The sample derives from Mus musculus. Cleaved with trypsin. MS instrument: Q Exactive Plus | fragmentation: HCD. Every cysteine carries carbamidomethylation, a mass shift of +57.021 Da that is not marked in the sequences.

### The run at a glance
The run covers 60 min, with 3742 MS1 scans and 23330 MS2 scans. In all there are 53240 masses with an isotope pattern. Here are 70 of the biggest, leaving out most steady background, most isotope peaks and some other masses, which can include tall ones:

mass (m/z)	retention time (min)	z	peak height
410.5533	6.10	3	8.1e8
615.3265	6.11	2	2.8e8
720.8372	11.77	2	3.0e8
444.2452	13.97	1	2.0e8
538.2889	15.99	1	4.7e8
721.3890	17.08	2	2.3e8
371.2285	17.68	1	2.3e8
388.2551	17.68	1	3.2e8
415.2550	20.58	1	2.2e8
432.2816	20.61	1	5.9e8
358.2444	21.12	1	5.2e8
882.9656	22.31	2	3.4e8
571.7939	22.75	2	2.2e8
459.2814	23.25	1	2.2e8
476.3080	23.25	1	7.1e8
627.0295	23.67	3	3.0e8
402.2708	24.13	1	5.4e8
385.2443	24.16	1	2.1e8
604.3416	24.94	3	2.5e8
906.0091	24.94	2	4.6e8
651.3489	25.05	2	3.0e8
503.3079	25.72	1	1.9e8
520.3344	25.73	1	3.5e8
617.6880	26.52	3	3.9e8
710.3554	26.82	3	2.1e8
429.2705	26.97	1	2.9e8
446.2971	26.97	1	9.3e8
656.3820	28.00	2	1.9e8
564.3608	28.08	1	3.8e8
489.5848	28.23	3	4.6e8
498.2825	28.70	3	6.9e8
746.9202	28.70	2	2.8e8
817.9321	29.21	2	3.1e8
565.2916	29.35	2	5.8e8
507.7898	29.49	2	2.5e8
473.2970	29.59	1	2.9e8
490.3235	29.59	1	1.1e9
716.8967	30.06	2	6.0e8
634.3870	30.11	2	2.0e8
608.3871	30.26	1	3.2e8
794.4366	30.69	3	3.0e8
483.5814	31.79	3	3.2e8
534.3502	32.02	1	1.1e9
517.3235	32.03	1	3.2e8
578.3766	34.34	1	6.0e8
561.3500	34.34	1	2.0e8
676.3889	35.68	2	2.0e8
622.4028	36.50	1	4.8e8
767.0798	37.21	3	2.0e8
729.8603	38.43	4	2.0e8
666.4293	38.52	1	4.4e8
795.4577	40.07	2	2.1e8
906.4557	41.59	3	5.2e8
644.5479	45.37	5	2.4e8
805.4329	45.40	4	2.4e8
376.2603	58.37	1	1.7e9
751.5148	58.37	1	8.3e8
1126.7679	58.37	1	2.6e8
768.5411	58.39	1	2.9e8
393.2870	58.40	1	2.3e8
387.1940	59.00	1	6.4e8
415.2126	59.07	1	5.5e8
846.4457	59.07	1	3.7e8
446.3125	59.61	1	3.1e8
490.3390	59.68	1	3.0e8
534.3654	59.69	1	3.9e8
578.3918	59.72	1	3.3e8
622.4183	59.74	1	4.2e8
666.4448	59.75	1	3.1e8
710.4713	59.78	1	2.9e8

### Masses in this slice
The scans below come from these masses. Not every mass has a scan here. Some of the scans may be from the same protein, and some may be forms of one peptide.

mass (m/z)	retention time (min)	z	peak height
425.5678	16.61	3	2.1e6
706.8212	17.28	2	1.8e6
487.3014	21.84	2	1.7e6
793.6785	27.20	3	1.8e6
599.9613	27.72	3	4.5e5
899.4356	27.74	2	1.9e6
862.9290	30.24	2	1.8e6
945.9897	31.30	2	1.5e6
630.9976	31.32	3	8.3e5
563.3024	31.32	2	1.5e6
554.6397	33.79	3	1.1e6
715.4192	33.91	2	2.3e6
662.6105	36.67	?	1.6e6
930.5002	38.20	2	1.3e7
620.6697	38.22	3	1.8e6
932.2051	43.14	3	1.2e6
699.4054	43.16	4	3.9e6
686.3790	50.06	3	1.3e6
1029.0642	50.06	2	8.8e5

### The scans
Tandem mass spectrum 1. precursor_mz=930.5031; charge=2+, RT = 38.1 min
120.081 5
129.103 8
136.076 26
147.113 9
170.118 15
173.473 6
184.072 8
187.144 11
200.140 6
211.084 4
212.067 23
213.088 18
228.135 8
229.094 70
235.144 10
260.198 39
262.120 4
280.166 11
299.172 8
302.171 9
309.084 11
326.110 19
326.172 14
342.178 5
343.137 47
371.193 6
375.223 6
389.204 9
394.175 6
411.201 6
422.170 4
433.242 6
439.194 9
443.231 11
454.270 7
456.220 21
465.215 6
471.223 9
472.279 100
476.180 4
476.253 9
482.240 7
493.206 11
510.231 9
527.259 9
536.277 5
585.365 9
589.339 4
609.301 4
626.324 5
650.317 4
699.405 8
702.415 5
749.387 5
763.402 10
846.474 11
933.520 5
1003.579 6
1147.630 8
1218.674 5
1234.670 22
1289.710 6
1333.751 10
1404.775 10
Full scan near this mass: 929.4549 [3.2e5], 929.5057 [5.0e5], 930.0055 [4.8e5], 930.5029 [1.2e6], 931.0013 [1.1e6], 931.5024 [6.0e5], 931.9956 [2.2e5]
Peptide matches:
#1 NNNLAVSSK[hydroxyisobutyryl]FNIPDLK [strong, 90%]
Source protein: V-type proton ATPase subunit C 1 (Atp6v1c1, Q9Z1G3)
Fragment ions: y(1) at 147.113 | y(2) at 260.198 | y(3) at 375.223 | y(4) at 472.279 | y(5) at 585.365 | y(6) at 699.405 | y(7) at 846.474 | y(9) at 1147.630 | y(10) at 1234.670 | y(11) at 1333.751 | y(12) at 1404.775 | b(2) at 229.094 | b(3) at 343.137 | b(4) at 456.220 | b(5) at 527.259 | b(6) at 626.324 | y(1)-H2O at 129.103 | y(4)-H2O at 454.270 | b(2)-H2O at 211.084 | b(2)-NH3 at 212.067 | b(3)-NH3 at 326.110 | b(4)-NH3 at 439.194 | b(5)-NH3 at 510.231 | b(6)-NH3 at 609.301 | internal-NL-CO at 200.140 | internal-PD at 213.088 | internal-NL at 228.135 | internal-FN at 262.120 | internal-NLA at 299.172 | internal-SK[hydroxyisobutyryl] at 302.171 | internal-IPD at 326.172 | internal-NNL at 342.178 | internal-SSK[hydroxyisobutyryl]-H2O at 371.193 | internal-SSK[hydroxyisobutyryl] at 389.204 | internal-K[hydroxyisobutyryl]FN at 476.253 | internal-K[hydroxyisobutyryl]FNI at 589.339 | Imm-F at 120.081

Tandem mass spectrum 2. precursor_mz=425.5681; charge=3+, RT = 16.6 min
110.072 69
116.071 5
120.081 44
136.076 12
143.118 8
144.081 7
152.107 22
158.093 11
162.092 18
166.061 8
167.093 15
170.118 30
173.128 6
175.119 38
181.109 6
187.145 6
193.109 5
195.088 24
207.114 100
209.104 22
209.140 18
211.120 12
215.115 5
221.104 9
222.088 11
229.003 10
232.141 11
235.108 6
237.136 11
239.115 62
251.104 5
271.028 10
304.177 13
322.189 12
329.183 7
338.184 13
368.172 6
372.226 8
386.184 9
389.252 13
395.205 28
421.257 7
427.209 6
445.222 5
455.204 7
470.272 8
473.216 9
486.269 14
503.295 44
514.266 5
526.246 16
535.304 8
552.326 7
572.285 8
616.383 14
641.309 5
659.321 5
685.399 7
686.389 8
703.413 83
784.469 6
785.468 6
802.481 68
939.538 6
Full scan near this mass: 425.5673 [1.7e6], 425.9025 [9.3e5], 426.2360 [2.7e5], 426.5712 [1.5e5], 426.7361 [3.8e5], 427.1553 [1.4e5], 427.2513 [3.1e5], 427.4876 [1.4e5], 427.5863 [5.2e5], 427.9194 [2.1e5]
Peptide matches:
#1 SFTHVSINK[hydroxyisobutyryl]R [strong, 90%]
Source protein: Leucine-rich glioma-inactivated protein 1 (Lgi1, Q9JIA1)
Fragment ions: y(1) at 175.119 | y(2) at 389.252 | y(3) at 503.295 | y(4) at 616.383 | y(5) at 703.413 | y(6) at 802.481 | y(7) at 939.538 | y(7)^2+ at 470.272 | b(2) at 235.108 | b(4) at 473.216 | b(5) at 572.285 | b(6) at 659.321 | y(1)-NH3 at 158.093 | y(2)-NH3 at 372.226 | y(3)-NH3 at 486.269 | y(5)-H2O at 685.399 | y(5)-NH3 at 686.389 | y(6)-H2O at 784.469 | b(4)-H2O at 455.204 | b(6)-H2O at 641.309 | a(2) at 207.114 | a(4) at 445.222 | internal-HV-CO at 209.140 | internal-TH-CO at 211.120 | internal-TH-H2O at 221.104 | internal-HV at 237.136 | internal-TH at 239.115 | internal-NK[hydroxyisobutyryl] at 329.183 | internal-THV at 338.184 | internal-FTH-H2O at 368.172 | internal-FTH at 386.184 | Imm-H at 110.072 | Imm-F at 120.081

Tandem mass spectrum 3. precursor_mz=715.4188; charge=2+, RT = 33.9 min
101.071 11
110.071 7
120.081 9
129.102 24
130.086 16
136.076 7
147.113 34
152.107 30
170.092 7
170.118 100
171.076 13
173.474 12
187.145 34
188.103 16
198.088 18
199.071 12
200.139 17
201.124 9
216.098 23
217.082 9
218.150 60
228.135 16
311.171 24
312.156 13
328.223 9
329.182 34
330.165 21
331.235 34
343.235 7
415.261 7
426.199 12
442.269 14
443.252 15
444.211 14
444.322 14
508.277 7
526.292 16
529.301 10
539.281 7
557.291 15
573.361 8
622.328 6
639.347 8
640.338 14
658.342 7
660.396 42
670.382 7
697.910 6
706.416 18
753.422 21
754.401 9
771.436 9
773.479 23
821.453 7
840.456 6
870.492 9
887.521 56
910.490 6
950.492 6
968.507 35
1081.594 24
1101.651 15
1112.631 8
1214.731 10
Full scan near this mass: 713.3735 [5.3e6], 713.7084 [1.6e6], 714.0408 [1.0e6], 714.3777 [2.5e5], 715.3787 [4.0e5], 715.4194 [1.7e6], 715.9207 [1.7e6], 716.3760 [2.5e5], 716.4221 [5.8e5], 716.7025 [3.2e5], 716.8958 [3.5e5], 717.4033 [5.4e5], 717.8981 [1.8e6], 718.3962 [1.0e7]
Peptide matches:
#1 QSLK[hydroxyisobutyryl]NISEIIAK [strong, 90%]
Source protein: V-type proton ATPase subunit C 1 (Atp6v1c1, Q9Z1G3)
Fragment ions: y(1) at 147.113 | y(2) at 218.150 | y(3) at 331.235 | y(4) at 444.322 | y(5) at 573.361 | y(6) at 660.396 | y(7) at 773.479 | y(8) at 887.521 | y(9) at 1101.651 | y(10) at 1214.731 | b(2) at 216.098 | b(3) at 329.182 | y(1)-H2O at 129.102 | y(1)-NH3 at 130.086 | y(2)-H2O at 200.139 | y(2)-NH3 at 201.124 | y(8)-NH3 at 870.492 | b(2)-H2O at 198.088 | b(2)-NH3 at 199.071 | b(3)-H2O at 311.171 | b(3)-NH3 at 312.156 | b(4)-NH3 at 526.292 | b(5)-H2O at 639.347 | b(6)-NH3 at 753.422 | b(8)-H2O at 968.507 | b(9)-H2O at 1081.594 | a(1) at 101.071 | a(2) at 188.103 | precursor-H2O^2+ at 706.416 | internal-SE at 217.082 | internal-NI at 228.135 | internal-LK[hydroxyisobutyryl] at 328.223 | internal-ISE at 330.165 | internal-LK[hydroxyisobutyryl]N at 442.269 | internal-ISEI at 443.252 | internal-NISE at 444.211 | internal-SLK[hydroxyisobutyryl]N at 529.301

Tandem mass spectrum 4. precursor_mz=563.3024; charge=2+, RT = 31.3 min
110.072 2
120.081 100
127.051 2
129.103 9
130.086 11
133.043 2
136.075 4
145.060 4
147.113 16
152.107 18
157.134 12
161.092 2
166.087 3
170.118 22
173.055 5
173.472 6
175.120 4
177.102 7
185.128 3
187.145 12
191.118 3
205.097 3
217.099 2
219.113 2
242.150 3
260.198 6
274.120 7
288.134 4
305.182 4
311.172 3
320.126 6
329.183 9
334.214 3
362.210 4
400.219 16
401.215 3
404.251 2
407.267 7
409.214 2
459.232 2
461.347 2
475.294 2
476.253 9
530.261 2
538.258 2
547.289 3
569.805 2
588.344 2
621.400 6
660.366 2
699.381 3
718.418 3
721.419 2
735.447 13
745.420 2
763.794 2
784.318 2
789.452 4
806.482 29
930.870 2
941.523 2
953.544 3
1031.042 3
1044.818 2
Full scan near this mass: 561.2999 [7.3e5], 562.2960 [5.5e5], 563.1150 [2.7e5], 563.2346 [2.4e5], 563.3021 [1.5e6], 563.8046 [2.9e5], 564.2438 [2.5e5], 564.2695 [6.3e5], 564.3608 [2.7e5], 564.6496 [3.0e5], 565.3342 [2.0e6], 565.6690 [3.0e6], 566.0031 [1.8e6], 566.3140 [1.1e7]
Peptide matches:
#1 DGFANK[hydroxyisobutyryl]FIK [strong, 90%]
Source protein: Leucine-rich glioma-inactivated protein 1 (Lgi1, Q9JIA1)
Fragment ions: y(1) at 147.113 | y(2) at 260.198 | y(3) at 407.267 | y(4) at 621.400 | y(5) at 735.447 | y(6) at 806.482 | y(7) at 953.544 | b(2) at 173.055 | b(3) at 320.126 | y(1)-H2O at 129.103 | y(1)-NH3 at 130.086 | y(5)-NH3 at 718.418 | y(6)-NH3 at 789.452 | a(2) at 145.060 | internal-GF-CO at 177.102 | internal-FA-CO at 191.118 | internal-GF at 205.097 | internal-FA at 219.113 | internal-NK[hydroxyisobutyryl] at 329.183 | internal-K[hydroxyisobutyryl]F-CO at 334.214 | internal-K[hydroxyisobutyryl]F at 362.210 | internal-ANK[hydroxyisobutyryl] at 400.219 | internal-K[hydroxyisobutyryl]FI at 475.294 | internal-NK[hydroxyisobutyryl]F at 476.253 | internal-FANK[hydroxyisobutyryl] at 547.289 | Imm-F at 120.081

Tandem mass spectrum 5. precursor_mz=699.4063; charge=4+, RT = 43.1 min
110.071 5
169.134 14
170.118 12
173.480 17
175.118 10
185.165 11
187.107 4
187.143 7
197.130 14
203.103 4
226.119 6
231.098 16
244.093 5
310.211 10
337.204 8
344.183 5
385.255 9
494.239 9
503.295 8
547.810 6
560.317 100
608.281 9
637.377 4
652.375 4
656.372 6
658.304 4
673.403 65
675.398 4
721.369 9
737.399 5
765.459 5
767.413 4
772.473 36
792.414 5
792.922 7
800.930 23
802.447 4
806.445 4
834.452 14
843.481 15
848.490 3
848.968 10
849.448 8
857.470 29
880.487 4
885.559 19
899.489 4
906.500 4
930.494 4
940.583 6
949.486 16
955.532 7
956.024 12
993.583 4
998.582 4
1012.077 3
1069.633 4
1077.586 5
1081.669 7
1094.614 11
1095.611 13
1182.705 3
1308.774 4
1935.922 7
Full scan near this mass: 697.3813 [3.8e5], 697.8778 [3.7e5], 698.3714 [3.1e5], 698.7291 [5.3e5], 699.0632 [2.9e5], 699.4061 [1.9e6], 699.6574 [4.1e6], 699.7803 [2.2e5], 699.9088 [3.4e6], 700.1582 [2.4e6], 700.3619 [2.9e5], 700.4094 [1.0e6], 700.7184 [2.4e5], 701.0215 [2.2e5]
Peptide matches:
#1 NELHNLLDKPQLQGIPVLVLGNK[hydroxyisobutyryl]R [strong, 90%]
Source protein: ADP-ribosylation factor-like protein 8A (Arl8a, Q8VEH3) (or a close relative)
Fragment ions: y(1) at 175.118 | y(3) at 503.295 | y(4) at 560.317 | y(5) at 673.403 | y(5)^2+ at 337.204 | y(6) at 772.473 | y(7) at 885.559 | y(9) at 1081.669 | b(2) at 244.093 | b(4) at 494.239 | b(5) at 608.281 | b(6) at 721.369 | b(7) at 834.452 | b(8) at 949.486 | b(9) at 1077.586 | b(14)^2+ at 800.930 | b(15)^2+ at 857.470 | b(17)^2+ at 955.532 | b(18)^2+ at 1012.077 | y(5)-NH3 at 656.372 | b(14)-NH3^2+ at 792.414 | b(15)-NH3^2+ at 848.968 | internal-PV-CO at 169.134 | internal-PV at 197.130 | internal-PQ at 226.119 | internal-IPV at 310.211 | Imm-H at 110.071 | b(14)-NH3^2+ isotope at 792.922

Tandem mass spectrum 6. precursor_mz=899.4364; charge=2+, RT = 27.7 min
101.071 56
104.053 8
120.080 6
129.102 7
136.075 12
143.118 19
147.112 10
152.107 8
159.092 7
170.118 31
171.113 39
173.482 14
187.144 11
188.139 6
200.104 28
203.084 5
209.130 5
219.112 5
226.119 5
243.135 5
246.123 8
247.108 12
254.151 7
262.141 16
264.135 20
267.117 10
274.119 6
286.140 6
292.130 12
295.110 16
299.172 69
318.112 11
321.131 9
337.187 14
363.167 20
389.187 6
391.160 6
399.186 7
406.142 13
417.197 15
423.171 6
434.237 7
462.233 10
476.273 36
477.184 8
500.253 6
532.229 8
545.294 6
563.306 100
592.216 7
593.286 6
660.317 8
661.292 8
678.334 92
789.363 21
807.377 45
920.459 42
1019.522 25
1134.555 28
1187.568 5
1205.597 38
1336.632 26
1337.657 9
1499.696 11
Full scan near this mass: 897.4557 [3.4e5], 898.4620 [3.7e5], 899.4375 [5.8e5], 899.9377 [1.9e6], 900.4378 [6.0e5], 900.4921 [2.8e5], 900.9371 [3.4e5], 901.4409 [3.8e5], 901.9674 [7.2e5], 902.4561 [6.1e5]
Peptide matches:
#1 VAQYMADVLEDSK[hydroxyisobutyryl]DK [strong, 90%]
Source protein: V-type proton ATPase subunit C 1 (Atp6v1c1, Q9Z1G3)
Fragment ions: y(1) at 147.112 | y(2) at 262.141 | y(3) at 476.273 | y(4) at 563.306 | y(5) at 678.334 | y(6) at 807.377 | y(7) at 920.459 | y(8) at 1019.522 | y(9) at 1134.555 | y(10) at 1205.597 | y(11) at 1336.632 | y(12) at 1499.696 | b(2) at 171.113 | b(3) at 299.172 | b(4) at 462.233 | y(1)-H2O at 129.102 | y(4)-H2O at 545.294 | y(5)-H2O at 660.317 | y(6)-H2O at 789.363 | y(10)-H2O at 1187.568 | a(2) at 143.118 | a(4) at 434.237 | internal-AQ at 200.104 | internal-MA at 203.084 | internal-LE at 243.135 | internal-QY-CO at 264.135 | internal-YM-CO at 267.117 | internal-ADV at 286.140 | internal-QY at 292.130 | internal-YM at 295.110 | internal-MAD at 318.112 | internal-AQY at 363.167 | internal-DSK[hydroxyisobutyryl]-H2O at 399.186 | internal-DSK[hydroxyisobutyryl] at 417.197 | internal-QYM at 423.171 | internal-DSK[hydroxyisobutyryl]D at 532.229 | Imm-Q at 101.071 | Imm-M at 104.053 | Imm-Y at 136.075

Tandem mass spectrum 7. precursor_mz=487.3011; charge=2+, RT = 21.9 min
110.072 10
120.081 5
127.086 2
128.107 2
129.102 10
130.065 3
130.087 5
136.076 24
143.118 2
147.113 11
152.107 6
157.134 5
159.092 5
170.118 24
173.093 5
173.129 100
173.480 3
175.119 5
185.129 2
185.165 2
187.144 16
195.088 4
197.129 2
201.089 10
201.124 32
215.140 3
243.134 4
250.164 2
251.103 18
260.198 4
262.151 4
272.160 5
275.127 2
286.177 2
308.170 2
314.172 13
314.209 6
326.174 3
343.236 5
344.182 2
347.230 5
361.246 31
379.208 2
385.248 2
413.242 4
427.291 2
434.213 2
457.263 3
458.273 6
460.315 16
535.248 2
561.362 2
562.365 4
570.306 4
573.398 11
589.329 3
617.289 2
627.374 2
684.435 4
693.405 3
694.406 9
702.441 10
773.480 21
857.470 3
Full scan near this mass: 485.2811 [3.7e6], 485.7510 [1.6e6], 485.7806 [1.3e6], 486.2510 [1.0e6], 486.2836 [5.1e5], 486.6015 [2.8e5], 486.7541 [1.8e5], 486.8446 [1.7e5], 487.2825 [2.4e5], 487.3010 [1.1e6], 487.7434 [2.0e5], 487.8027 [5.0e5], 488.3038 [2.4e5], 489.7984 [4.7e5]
Peptide matches:
#1 SLAEIVK[hydroxyisobutyryl]K [strong, 90%]
Source protein: V-type proton ATPase subunit C 1 (Atp6v1c1, Q9Z1G3)
Fragment ions: y(1) at 147.113 | y(2) at 361.246 | y(3) at 460.315 | y(4) at 573.398 | y(5) at 702.441 | y(6) at 773.480 | b(2) at 201.124 | b(3) at 272.160 | y(1)-H2O at 129.102 | y(1)-NH3 at 130.087 | y(2)-H2O at 343.236 | y(5)-H2O at 684.435 | a(2) at 173.129 | internal-LA-CO at 157.134 | internal-AE-CO at 173.093 | internal-LA at 185.129 | internal-AE at 201.089 | internal-EI-CO at 215.140 | internal-EI at 243.134 | internal-LAE at 314.172 | internal-VK[hydroxyisobutyryl] at 314.209 | internal-AEIV at 413.242 | internal-IVK[hydroxyisobutyryl] at 427.291

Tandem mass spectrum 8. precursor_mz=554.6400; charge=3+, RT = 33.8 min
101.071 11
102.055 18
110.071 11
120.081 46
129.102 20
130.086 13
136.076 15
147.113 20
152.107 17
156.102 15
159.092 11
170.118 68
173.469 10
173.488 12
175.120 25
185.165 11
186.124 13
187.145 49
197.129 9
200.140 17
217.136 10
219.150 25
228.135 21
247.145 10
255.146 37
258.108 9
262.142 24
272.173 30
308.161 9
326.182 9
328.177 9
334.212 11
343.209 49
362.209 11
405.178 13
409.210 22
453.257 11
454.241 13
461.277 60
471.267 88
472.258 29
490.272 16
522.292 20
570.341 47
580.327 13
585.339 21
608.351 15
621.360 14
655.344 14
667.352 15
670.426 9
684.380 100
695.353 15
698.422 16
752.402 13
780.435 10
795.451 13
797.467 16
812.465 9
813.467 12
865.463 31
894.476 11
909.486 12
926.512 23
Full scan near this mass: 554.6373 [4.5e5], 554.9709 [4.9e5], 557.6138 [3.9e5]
Peptide matches:
#1 FVK[hydroxyisobutyryl]FQELNVQAPR [strong, 90%]
Source protein: Leucine-rich glioma-inactivated protein 1 (Lgi1, Q9JIA1)
Fragment ions: y(1) at 175.120 | y(2) at 272.173 | y(3) at 343.209 | y(4) at 471.267 | y(5) at 570.341 | y(6) at 684.380 | y(7) at 797.467 | y(8) at 926.512 | b(2) at 247.145 | b(3) at 461.277 | b(4) at 608.351 | b(6) at 865.463 | y(2)-NH3 at 255.146 | y(3)-NH3 at 326.182 | y(4)-H2O at 453.257 | y(4)-NH3 at 454.241 | y(6)-NH3 at 667.352 | y(7)-NH3 at 780.435 | y(8)-NH3 at 909.486 | a(2) at 219.150 | internal-LN-CO at 200.140 | internal-LN at 228.135 | internal-QE at 258.108 | internal-K[hydroxyisobutyryl]F-CO at 334.212 | internal-K[hydroxyisobutyryl]F at 362.209 | internal-FQE at 405.178 | internal-K[hydroxyisobutyryl]FQ at 490.272 | Imm-Q at 101.071 | Imm-E at 102.055 | Imm-F at 120.081

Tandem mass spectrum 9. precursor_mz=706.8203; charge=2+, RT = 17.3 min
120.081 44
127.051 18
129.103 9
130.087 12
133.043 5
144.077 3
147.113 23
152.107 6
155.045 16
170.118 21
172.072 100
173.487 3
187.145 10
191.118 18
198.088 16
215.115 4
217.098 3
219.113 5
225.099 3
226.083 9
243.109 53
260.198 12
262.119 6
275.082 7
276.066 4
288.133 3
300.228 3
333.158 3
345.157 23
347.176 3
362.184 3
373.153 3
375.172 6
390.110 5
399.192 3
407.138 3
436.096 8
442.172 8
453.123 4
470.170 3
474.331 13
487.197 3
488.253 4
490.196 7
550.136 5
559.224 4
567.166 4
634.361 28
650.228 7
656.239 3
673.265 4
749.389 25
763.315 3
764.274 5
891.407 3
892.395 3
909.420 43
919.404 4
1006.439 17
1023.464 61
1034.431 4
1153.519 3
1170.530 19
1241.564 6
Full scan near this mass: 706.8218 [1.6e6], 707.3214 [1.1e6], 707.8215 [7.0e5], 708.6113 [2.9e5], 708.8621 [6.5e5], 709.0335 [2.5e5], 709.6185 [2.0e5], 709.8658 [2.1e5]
Peptide matches:
#1 GNAFNCDCK[hydroxyisobutyryl]LK [strong, 90%]
Source protein: Leucine-rich glioma-inactivated protein 1 (Lgi1, Q9JIA1)
Fragment ions: y(1) at 147.113 | y(2) at 260.198 | y(3) at 474.331 | y(4) at 634.361 | y(5) at 749.389 | y(6) at 909.420 | y(7) at 1023.464 | y(8) at 1170.530 | y(9) at 1241.564 | b(2) at 172.072 | b(3) at 243.109 | y(1)-H2O at 129.103 | y(1)-NH3 at 130.087 | y(6)-H2O at 891.407 | y(6)-NH3 at 892.395 | y(7)-NH3 at 1006.439 | b(2)-NH3 at 155.045 | b(3)-H2O at 225.099 | b(3)-NH3 at 226.083 | b(4)-NH3 at 373.153 | b(5)-NH3 at 487.197 | a(2) at 144.077 | a(3) at 215.115 | internal-AF-CO at 191.118 | internal-AF at 219.113 | internal-FN at 262.119 | internal-NC at 275.082 | internal-CD at 276.066 | internal-NAF at 333.158 | internal-CK[hydroxyisobutyryl]-CO at 347.176 | internal-CK[hydroxyisobutyryl] at 375.172 | internal-NCD at 390.110 | internal-CDC at 436.096 | internal-CK[hydroxyisobutyryl]L at 488.253 | internal-DCK[hydroxyisobutyryl] at 490.196 | internal-NCDC at 550.136 | internal-CDCK[hydroxyisobutyryl] at 650.228 | Imm-F at 120.081 | Imm-C(cam) at 133.043

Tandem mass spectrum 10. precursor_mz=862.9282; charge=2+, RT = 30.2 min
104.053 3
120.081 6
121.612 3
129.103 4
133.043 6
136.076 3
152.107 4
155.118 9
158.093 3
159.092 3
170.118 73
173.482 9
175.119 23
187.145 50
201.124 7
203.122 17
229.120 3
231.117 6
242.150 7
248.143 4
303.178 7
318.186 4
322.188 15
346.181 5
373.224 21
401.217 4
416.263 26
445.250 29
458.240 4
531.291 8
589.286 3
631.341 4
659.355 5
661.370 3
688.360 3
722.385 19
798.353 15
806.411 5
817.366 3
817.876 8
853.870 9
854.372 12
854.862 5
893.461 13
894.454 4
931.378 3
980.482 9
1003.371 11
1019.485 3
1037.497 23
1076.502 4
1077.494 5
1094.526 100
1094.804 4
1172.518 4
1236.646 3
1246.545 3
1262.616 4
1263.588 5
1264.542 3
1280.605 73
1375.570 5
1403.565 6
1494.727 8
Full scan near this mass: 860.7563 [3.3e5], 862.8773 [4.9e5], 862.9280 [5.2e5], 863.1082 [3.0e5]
Peptide matches:
#1 VMK[hydroxyisobutyryl]WGGSSFQDIQR [strong, 90%]
Source protein: Leucine-rich glioma-inactivated protein 1 (Lgi1, Q9JIA1)
Fragment ions: y(1) at 175.119 | y(2) at 303.178 | y(3) at 416.263 | y(4) at 531.291 | y(5) at 659.355 | y(6) at 806.411 | y(7) at 893.461 | y(8) at 980.482 | y(9) at 1037.497 | y(10) at 1094.526 | y(11) at 1280.605 | y(12) at 1494.727 | b(2) at 231.117 | b(3) at 445.250 | b(5) at 688.360 | y(1)-NH3 at 158.093 | y(9)-H2O at 1019.485 | y(10)-H2O at 1076.502 | y(10)-NH3 at 1077.494 | y(11)-NH3 at 1263.588 | a(2) at 203.122 | internal-DI-CO at 201.124 | internal-DI at 229.120 | internal-IQ at 242.150 | internal-MK[hydroxyisobutyryl]-CO at 318.186 | internal-MK[hydroxyisobutyryl] at 346.181 | internal-K[hydroxyisobutyryl]W-CO at 373.224 | internal-K[hydroxyisobutyryl]W at 401.217 | internal-K[hydroxyisobutyryl]WG at 458.240 | internal-MK[hydroxyisobutyryl]WG at 589.286 | Imm-M at 104.053 | Imm-F at 120.081 | Imm-W at 159.092

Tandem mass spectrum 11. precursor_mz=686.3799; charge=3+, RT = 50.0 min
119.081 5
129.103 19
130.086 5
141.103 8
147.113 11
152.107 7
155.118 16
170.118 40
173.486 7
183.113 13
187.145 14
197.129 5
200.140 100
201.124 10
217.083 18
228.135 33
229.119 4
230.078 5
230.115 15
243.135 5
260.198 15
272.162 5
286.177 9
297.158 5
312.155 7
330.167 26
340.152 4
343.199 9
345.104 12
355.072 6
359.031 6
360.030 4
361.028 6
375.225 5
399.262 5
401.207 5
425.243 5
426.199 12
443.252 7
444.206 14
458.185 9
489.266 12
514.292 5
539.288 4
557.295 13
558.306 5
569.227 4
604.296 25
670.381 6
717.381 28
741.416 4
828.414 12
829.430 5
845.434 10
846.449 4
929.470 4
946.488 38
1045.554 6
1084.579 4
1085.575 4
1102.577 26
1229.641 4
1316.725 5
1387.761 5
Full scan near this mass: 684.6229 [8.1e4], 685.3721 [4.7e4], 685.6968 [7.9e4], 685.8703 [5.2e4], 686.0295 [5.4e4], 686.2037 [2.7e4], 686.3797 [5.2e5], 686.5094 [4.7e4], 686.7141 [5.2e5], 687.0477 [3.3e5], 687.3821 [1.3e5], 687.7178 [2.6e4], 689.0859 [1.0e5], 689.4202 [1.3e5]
Peptide matches:
#1 NISEIIAK[hydroxyisobutyryl]GVTQIDNDLK [strong, 90%]
Source protein: V-type proton ATPase subunit C 1 (Atp6v1c1, Q9Z1G3)
Fragment ions: y(1) at 147.113 | y(2) at 260.198 | y(3) at 375.225 | y(4) at 489.266 | y(5) at 604.296 | y(6) at 717.381 | y(7) at 845.434 | y(8) at 946.488 | y(9) at 1045.554 | y(10) at 1102.577 | y(12) at 1387.761 | b(2) at 228.135 | b(4) at 444.206 | b(5) at 557.295 | b(6) at 670.381 | b(7) at 741.416 | y(1)-H2O at 129.103 | y(1)-NH3 at 130.086 | y(7)-NH3 at 828.414 | b(3)-H2O at 297.158 | b(4)-H2O at 426.199 | b(5)-H2O at 539.288 | a(2) at 200.140 | internal-IS-H2O at 183.113 | internal-IS at 201.124 | internal-SE at 217.083 | internal-ID at 229.119 | internal-DN at 230.078 | internal-TQ at 230.115 | internal-EI at 243.135 | internal-K[hydroxyisobutyryl]G at 272.162 | internal-AK[hydroxyisobutyryl] at 286.177 | internal-ISE-H2O at 312.155 | internal-ISE at 330.167 | internal-AK[hydroxyisobutyryl]G at 343.199 | internal-DND at 345.104 | internal-IAK[hydroxyisobutyryl] at 399.262 | internal-ISEI at 443.252

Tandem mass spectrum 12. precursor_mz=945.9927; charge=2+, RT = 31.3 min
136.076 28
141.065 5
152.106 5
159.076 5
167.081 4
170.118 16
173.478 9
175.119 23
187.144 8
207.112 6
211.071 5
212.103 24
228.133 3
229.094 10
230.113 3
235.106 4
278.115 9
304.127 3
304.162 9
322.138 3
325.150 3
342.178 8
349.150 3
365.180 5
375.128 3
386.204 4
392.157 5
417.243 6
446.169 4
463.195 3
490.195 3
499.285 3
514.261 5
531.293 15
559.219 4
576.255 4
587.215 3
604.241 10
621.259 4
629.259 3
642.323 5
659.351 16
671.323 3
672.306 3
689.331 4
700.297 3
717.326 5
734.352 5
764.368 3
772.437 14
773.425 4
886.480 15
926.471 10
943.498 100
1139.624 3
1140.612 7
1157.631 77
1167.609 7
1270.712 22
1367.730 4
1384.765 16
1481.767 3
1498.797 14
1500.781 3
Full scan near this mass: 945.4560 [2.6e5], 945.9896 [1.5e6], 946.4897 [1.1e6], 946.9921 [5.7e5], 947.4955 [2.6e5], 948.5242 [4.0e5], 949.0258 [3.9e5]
Peptide matches:
#1 ASAYNNLK[hydroxyisobutyryl]GNLQNLER [strong, 90%]
Source protein: V-type proton ATPase subunit C 1 (Atp6v1c1, Q9Z1G3)
Fragment ions: y(1) at 175.119 | y(2) at 304.162 | y(3) at 417.243 | y(4) at 531.293 | y(5) at 659.351 | y(6) at 772.437 | y(7) at 886.480 | y(8) at 943.498 | y(9) at 1157.631 | y(10) at 1270.712 | y(11) at 1384.765 | y(12) at 1498.797 | b(2) at 159.076 | b(3) at 230.113 | b(6) at 621.259 | b(7) at 734.352 | y(4)-NH3 at 514.261 | y(5)-NH3 at 642.323 | y(8)-NH3 at 926.471 | y(9)-H2O at 1139.624 | y(9)-NH3 at 1140.612 | y(11)-NH3 at 1367.730 | y(12)-NH3 at 1481.767 | b(2)-H2O at 141.065 | b(3)-H2O at 212.103 | b(5)-NH3 at 490.195 | b(6)-NH3 at 604.241 | b(7)-NH3 at 717.326 | internal-AY-CO at 207.112 | internal-NL at 228.133 | internal-NN at 229.094 | internal-AY at 235.106 | internal-YN at 278.115 | internal-SAY at 322.138 | internal-NNL at 342.178 | internal-AYN at 349.150 | internal-K[hydroxyisobutyryl]GN at 386.204 | internal-YNN at 392.157 | internal-AYNN at 463.195 | internal-NLK[hydroxyisobutyryl]G at 499.285 | Imm-Y at 136.076

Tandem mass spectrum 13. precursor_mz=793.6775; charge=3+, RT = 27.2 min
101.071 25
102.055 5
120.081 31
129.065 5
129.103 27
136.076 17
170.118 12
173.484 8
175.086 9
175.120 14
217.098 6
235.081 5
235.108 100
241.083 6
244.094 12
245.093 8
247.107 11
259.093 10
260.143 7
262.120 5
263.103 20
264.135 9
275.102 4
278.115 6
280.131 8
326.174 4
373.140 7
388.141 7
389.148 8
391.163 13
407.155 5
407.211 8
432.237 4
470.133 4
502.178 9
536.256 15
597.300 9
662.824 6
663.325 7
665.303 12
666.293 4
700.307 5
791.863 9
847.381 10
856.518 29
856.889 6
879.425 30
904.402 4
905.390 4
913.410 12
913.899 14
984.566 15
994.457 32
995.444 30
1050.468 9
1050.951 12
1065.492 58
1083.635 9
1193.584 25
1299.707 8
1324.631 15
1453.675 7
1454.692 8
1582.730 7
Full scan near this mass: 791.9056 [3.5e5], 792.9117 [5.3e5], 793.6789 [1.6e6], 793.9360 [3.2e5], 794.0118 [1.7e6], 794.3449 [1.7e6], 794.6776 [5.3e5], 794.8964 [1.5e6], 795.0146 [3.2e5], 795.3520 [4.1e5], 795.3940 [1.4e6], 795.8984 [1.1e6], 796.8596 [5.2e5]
Peptide matches:
#1 DFQYNEEEMKADK[hydroxyisobutyryl]EEMTR [strong, 90%]
Source protein: V-type proton ATPase subunit C 1 (Atp6v1c1, Q9Z1G3)
Fragment ions: y(1) at 175.120 | y(3) at 407.211 | y(4) at 536.256 | y(5) at 665.303 | y(6) at 879.425 | y(7) at 994.457 | y(8) at 1065.492 | y(9) at 1193.584 | y(9)^2+ at 597.300 | y(10) at 1324.631 | y(10)^2+ at 662.824 | y(11) at 1453.675 | y(12) at 1582.730 | y(12)^2+ at 791.863 | y(14)^2+ at 913.410 | b(2) at 263.103 | b(3) at 391.163 | y(13)-H2O^2+ at 847.381 | y(14)-H2O^2+ at 904.402 | y(16)-NH3^2+ at 1050.468 | b(2)-H2O at 245.093 | a(2) at 235.108 | internal-EE-H2O at 241.083 | internal-NE at 244.094 | internal-EE at 259.093 | internal-MK at 260.143 | internal-YN at 278.115 | internal-NEE at 373.140 | internal-EEE at 388.141 | internal-YNE-H2O at 389.148 | internal-YNE at 407.155 | internal-NEEE at 502.178 | Imm-Q at 101.071 | Imm-E at 102.055 | Imm-F at 120.081 | Imm-Y at 136.076 | y(10)^2+ isotope at 663.325

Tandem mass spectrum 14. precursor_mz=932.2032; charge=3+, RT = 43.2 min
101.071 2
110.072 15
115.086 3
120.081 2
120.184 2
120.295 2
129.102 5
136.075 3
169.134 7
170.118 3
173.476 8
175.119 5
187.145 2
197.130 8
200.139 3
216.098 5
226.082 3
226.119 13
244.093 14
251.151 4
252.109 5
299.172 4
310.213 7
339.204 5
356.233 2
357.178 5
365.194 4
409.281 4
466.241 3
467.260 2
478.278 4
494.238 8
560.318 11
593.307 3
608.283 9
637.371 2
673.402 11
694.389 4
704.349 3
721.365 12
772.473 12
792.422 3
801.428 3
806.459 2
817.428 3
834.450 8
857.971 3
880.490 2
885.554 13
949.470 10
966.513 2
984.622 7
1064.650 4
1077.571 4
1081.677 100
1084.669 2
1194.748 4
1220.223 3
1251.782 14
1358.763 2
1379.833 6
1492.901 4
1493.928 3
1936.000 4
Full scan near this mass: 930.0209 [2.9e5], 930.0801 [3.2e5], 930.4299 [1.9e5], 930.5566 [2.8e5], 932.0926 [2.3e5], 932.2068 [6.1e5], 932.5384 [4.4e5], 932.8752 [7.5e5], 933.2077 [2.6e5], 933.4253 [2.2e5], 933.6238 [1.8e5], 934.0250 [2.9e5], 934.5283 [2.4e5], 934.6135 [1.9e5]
The same neutral mass as scan 5, at another charge and at about the same time. Shared peaks include that scan's b(8), b(9), y(1), y(4), y(5), y(6), y(7) and y(9).
Peptide matches:
#1 NELHNLLDKPQLQGIPVLVLGNK[hydroxyisobutyryl]R [strong, 90%]
Source protein: ADP-ribosylation factor-like protein 8A (Arl8a, Q8VEH3) (or a close relative)
Fragment ions: y(1) at 175.119 | y(4) at 560.318 | y(5) at 673.402 | y(6) at 772.473 | y(7) at 885.554 | y(8) at 984.622 | y(9) at 1081.677 | y(10) at 1194.748 | y(11) at 1251.782 | y(12) at 1379.833 | b(2) at 244.093 | b(3) at 357.178 | b(4) at 494.238 | b(5) at 608.283 | b(6) at 721.365 | b(7) at 834.450 | b(8) at 949.470 | b(9) at 1077.571 | y(9)-NH3 at 1064.650 | b(2)-H2O at 226.082 | b(7)-NH3 at 817.428 | b(8)-H2O^2+ at 466.241 | b(14)-NH3^2+ at 792.422 | a(2) at 216.098 | a(7) at 806.459 | internal-PV-CO at 169.134 | internal-PV at 197.130 | internal-PQ at 226.119 | internal-LH at 251.151 | internal-HN at 252.109 | internal-LQG at 299.172 | internal-IPV at 310.213 | internal-PQL at 339.204 | internal-LHN at 365.194 | internal-PVLV at 409.281 | internal-PQLQ at 467.260 | internal-LHNL at 478.278 | internal-PQLQGI at 637.371 | Imm-Q at 101.071 | Imm-H at 110.072

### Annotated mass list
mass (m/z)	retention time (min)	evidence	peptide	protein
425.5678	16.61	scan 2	SFTHVSINK[hydroxyisobutyryl]R	Lgi1
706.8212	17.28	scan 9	GNAFNCDCK[hydroxyisobutyryl]LK	Lgi1
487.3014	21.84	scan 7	SLAEIVK[hydroxyisobutyryl]K	Atp6v1c1
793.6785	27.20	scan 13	DFQYNEEEMKADK[hydroxyisobutyryl]EEMTR	Atp6v1c1
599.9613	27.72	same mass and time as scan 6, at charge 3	VAQYMADVLEDSK[hydroxyisobutyryl]DK	Atp6v1c1
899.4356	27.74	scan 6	VAQYMADVLEDSK[hydroxyisobutyryl]DK	Atp6v1c1
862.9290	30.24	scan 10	VMK[hydroxyisobutyryl]WGGSSFQDIQR	Lgi1
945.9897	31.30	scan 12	ASAYNNLK[hydroxyisobutyryl]GNLQNLER	Atp6v1c1
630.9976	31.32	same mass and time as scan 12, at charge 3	ASAYNNLK[hydroxyisobutyryl]GNLQNLER	Atp6v1c1
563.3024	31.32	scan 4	DGFANK[hydroxyisobutyryl]FIK	Lgi1
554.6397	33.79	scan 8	FVK[hydroxyisobutyryl]FQELNVQAPR	Lgi1
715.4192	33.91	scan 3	QSLK[hydroxyisobutyryl]NISEIIAK	Atp6v1c1
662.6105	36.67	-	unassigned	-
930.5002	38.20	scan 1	NNNLAVSSK[hydroxyisobutyryl]FNIPDLK	Atp6v1c1
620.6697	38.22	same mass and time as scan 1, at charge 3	NNNLAVSSK[hydroxyisobutyryl]FNIPDLK	Atp6v1c1
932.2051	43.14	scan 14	NELHNLLDKPQLQGIPVLVLGNK[hydroxyisobutyryl]R	Arl8a (or a close relative)
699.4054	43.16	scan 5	NELHNLLDKPQLQGIPVLVLGNK[hydroxyisobutyryl]R	Arl8a (or a close relative)
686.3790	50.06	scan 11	NISEIIAK[hydroxyisobutyryl]GVTQIDNDLK	Atp6v1c1
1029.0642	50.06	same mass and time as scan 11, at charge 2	NISEIIAK[hydroxyisobutyryl]GVTQIDNDLK	Atp6v1c1

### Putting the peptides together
- Scans 1, 3, 6, 7, 11, 12 and 13: 7 peptides of V-type proton ATPase subunit C 1 (Atp6v1c1, Q9Z1G3). These scans cover residues 29-44, 72-86, 116-137, 140-155, 165-172 and 250-267 of its 382 residues.
- Scans 2, 4, 8, 9 and 10: 5 peptides of Leucine-rich glioma-inactivated protein 1 (Lgi1, Q9JIA1). These scans cover residues 172-182, 312-320, 457-470 and 511-533 of its 557 residues.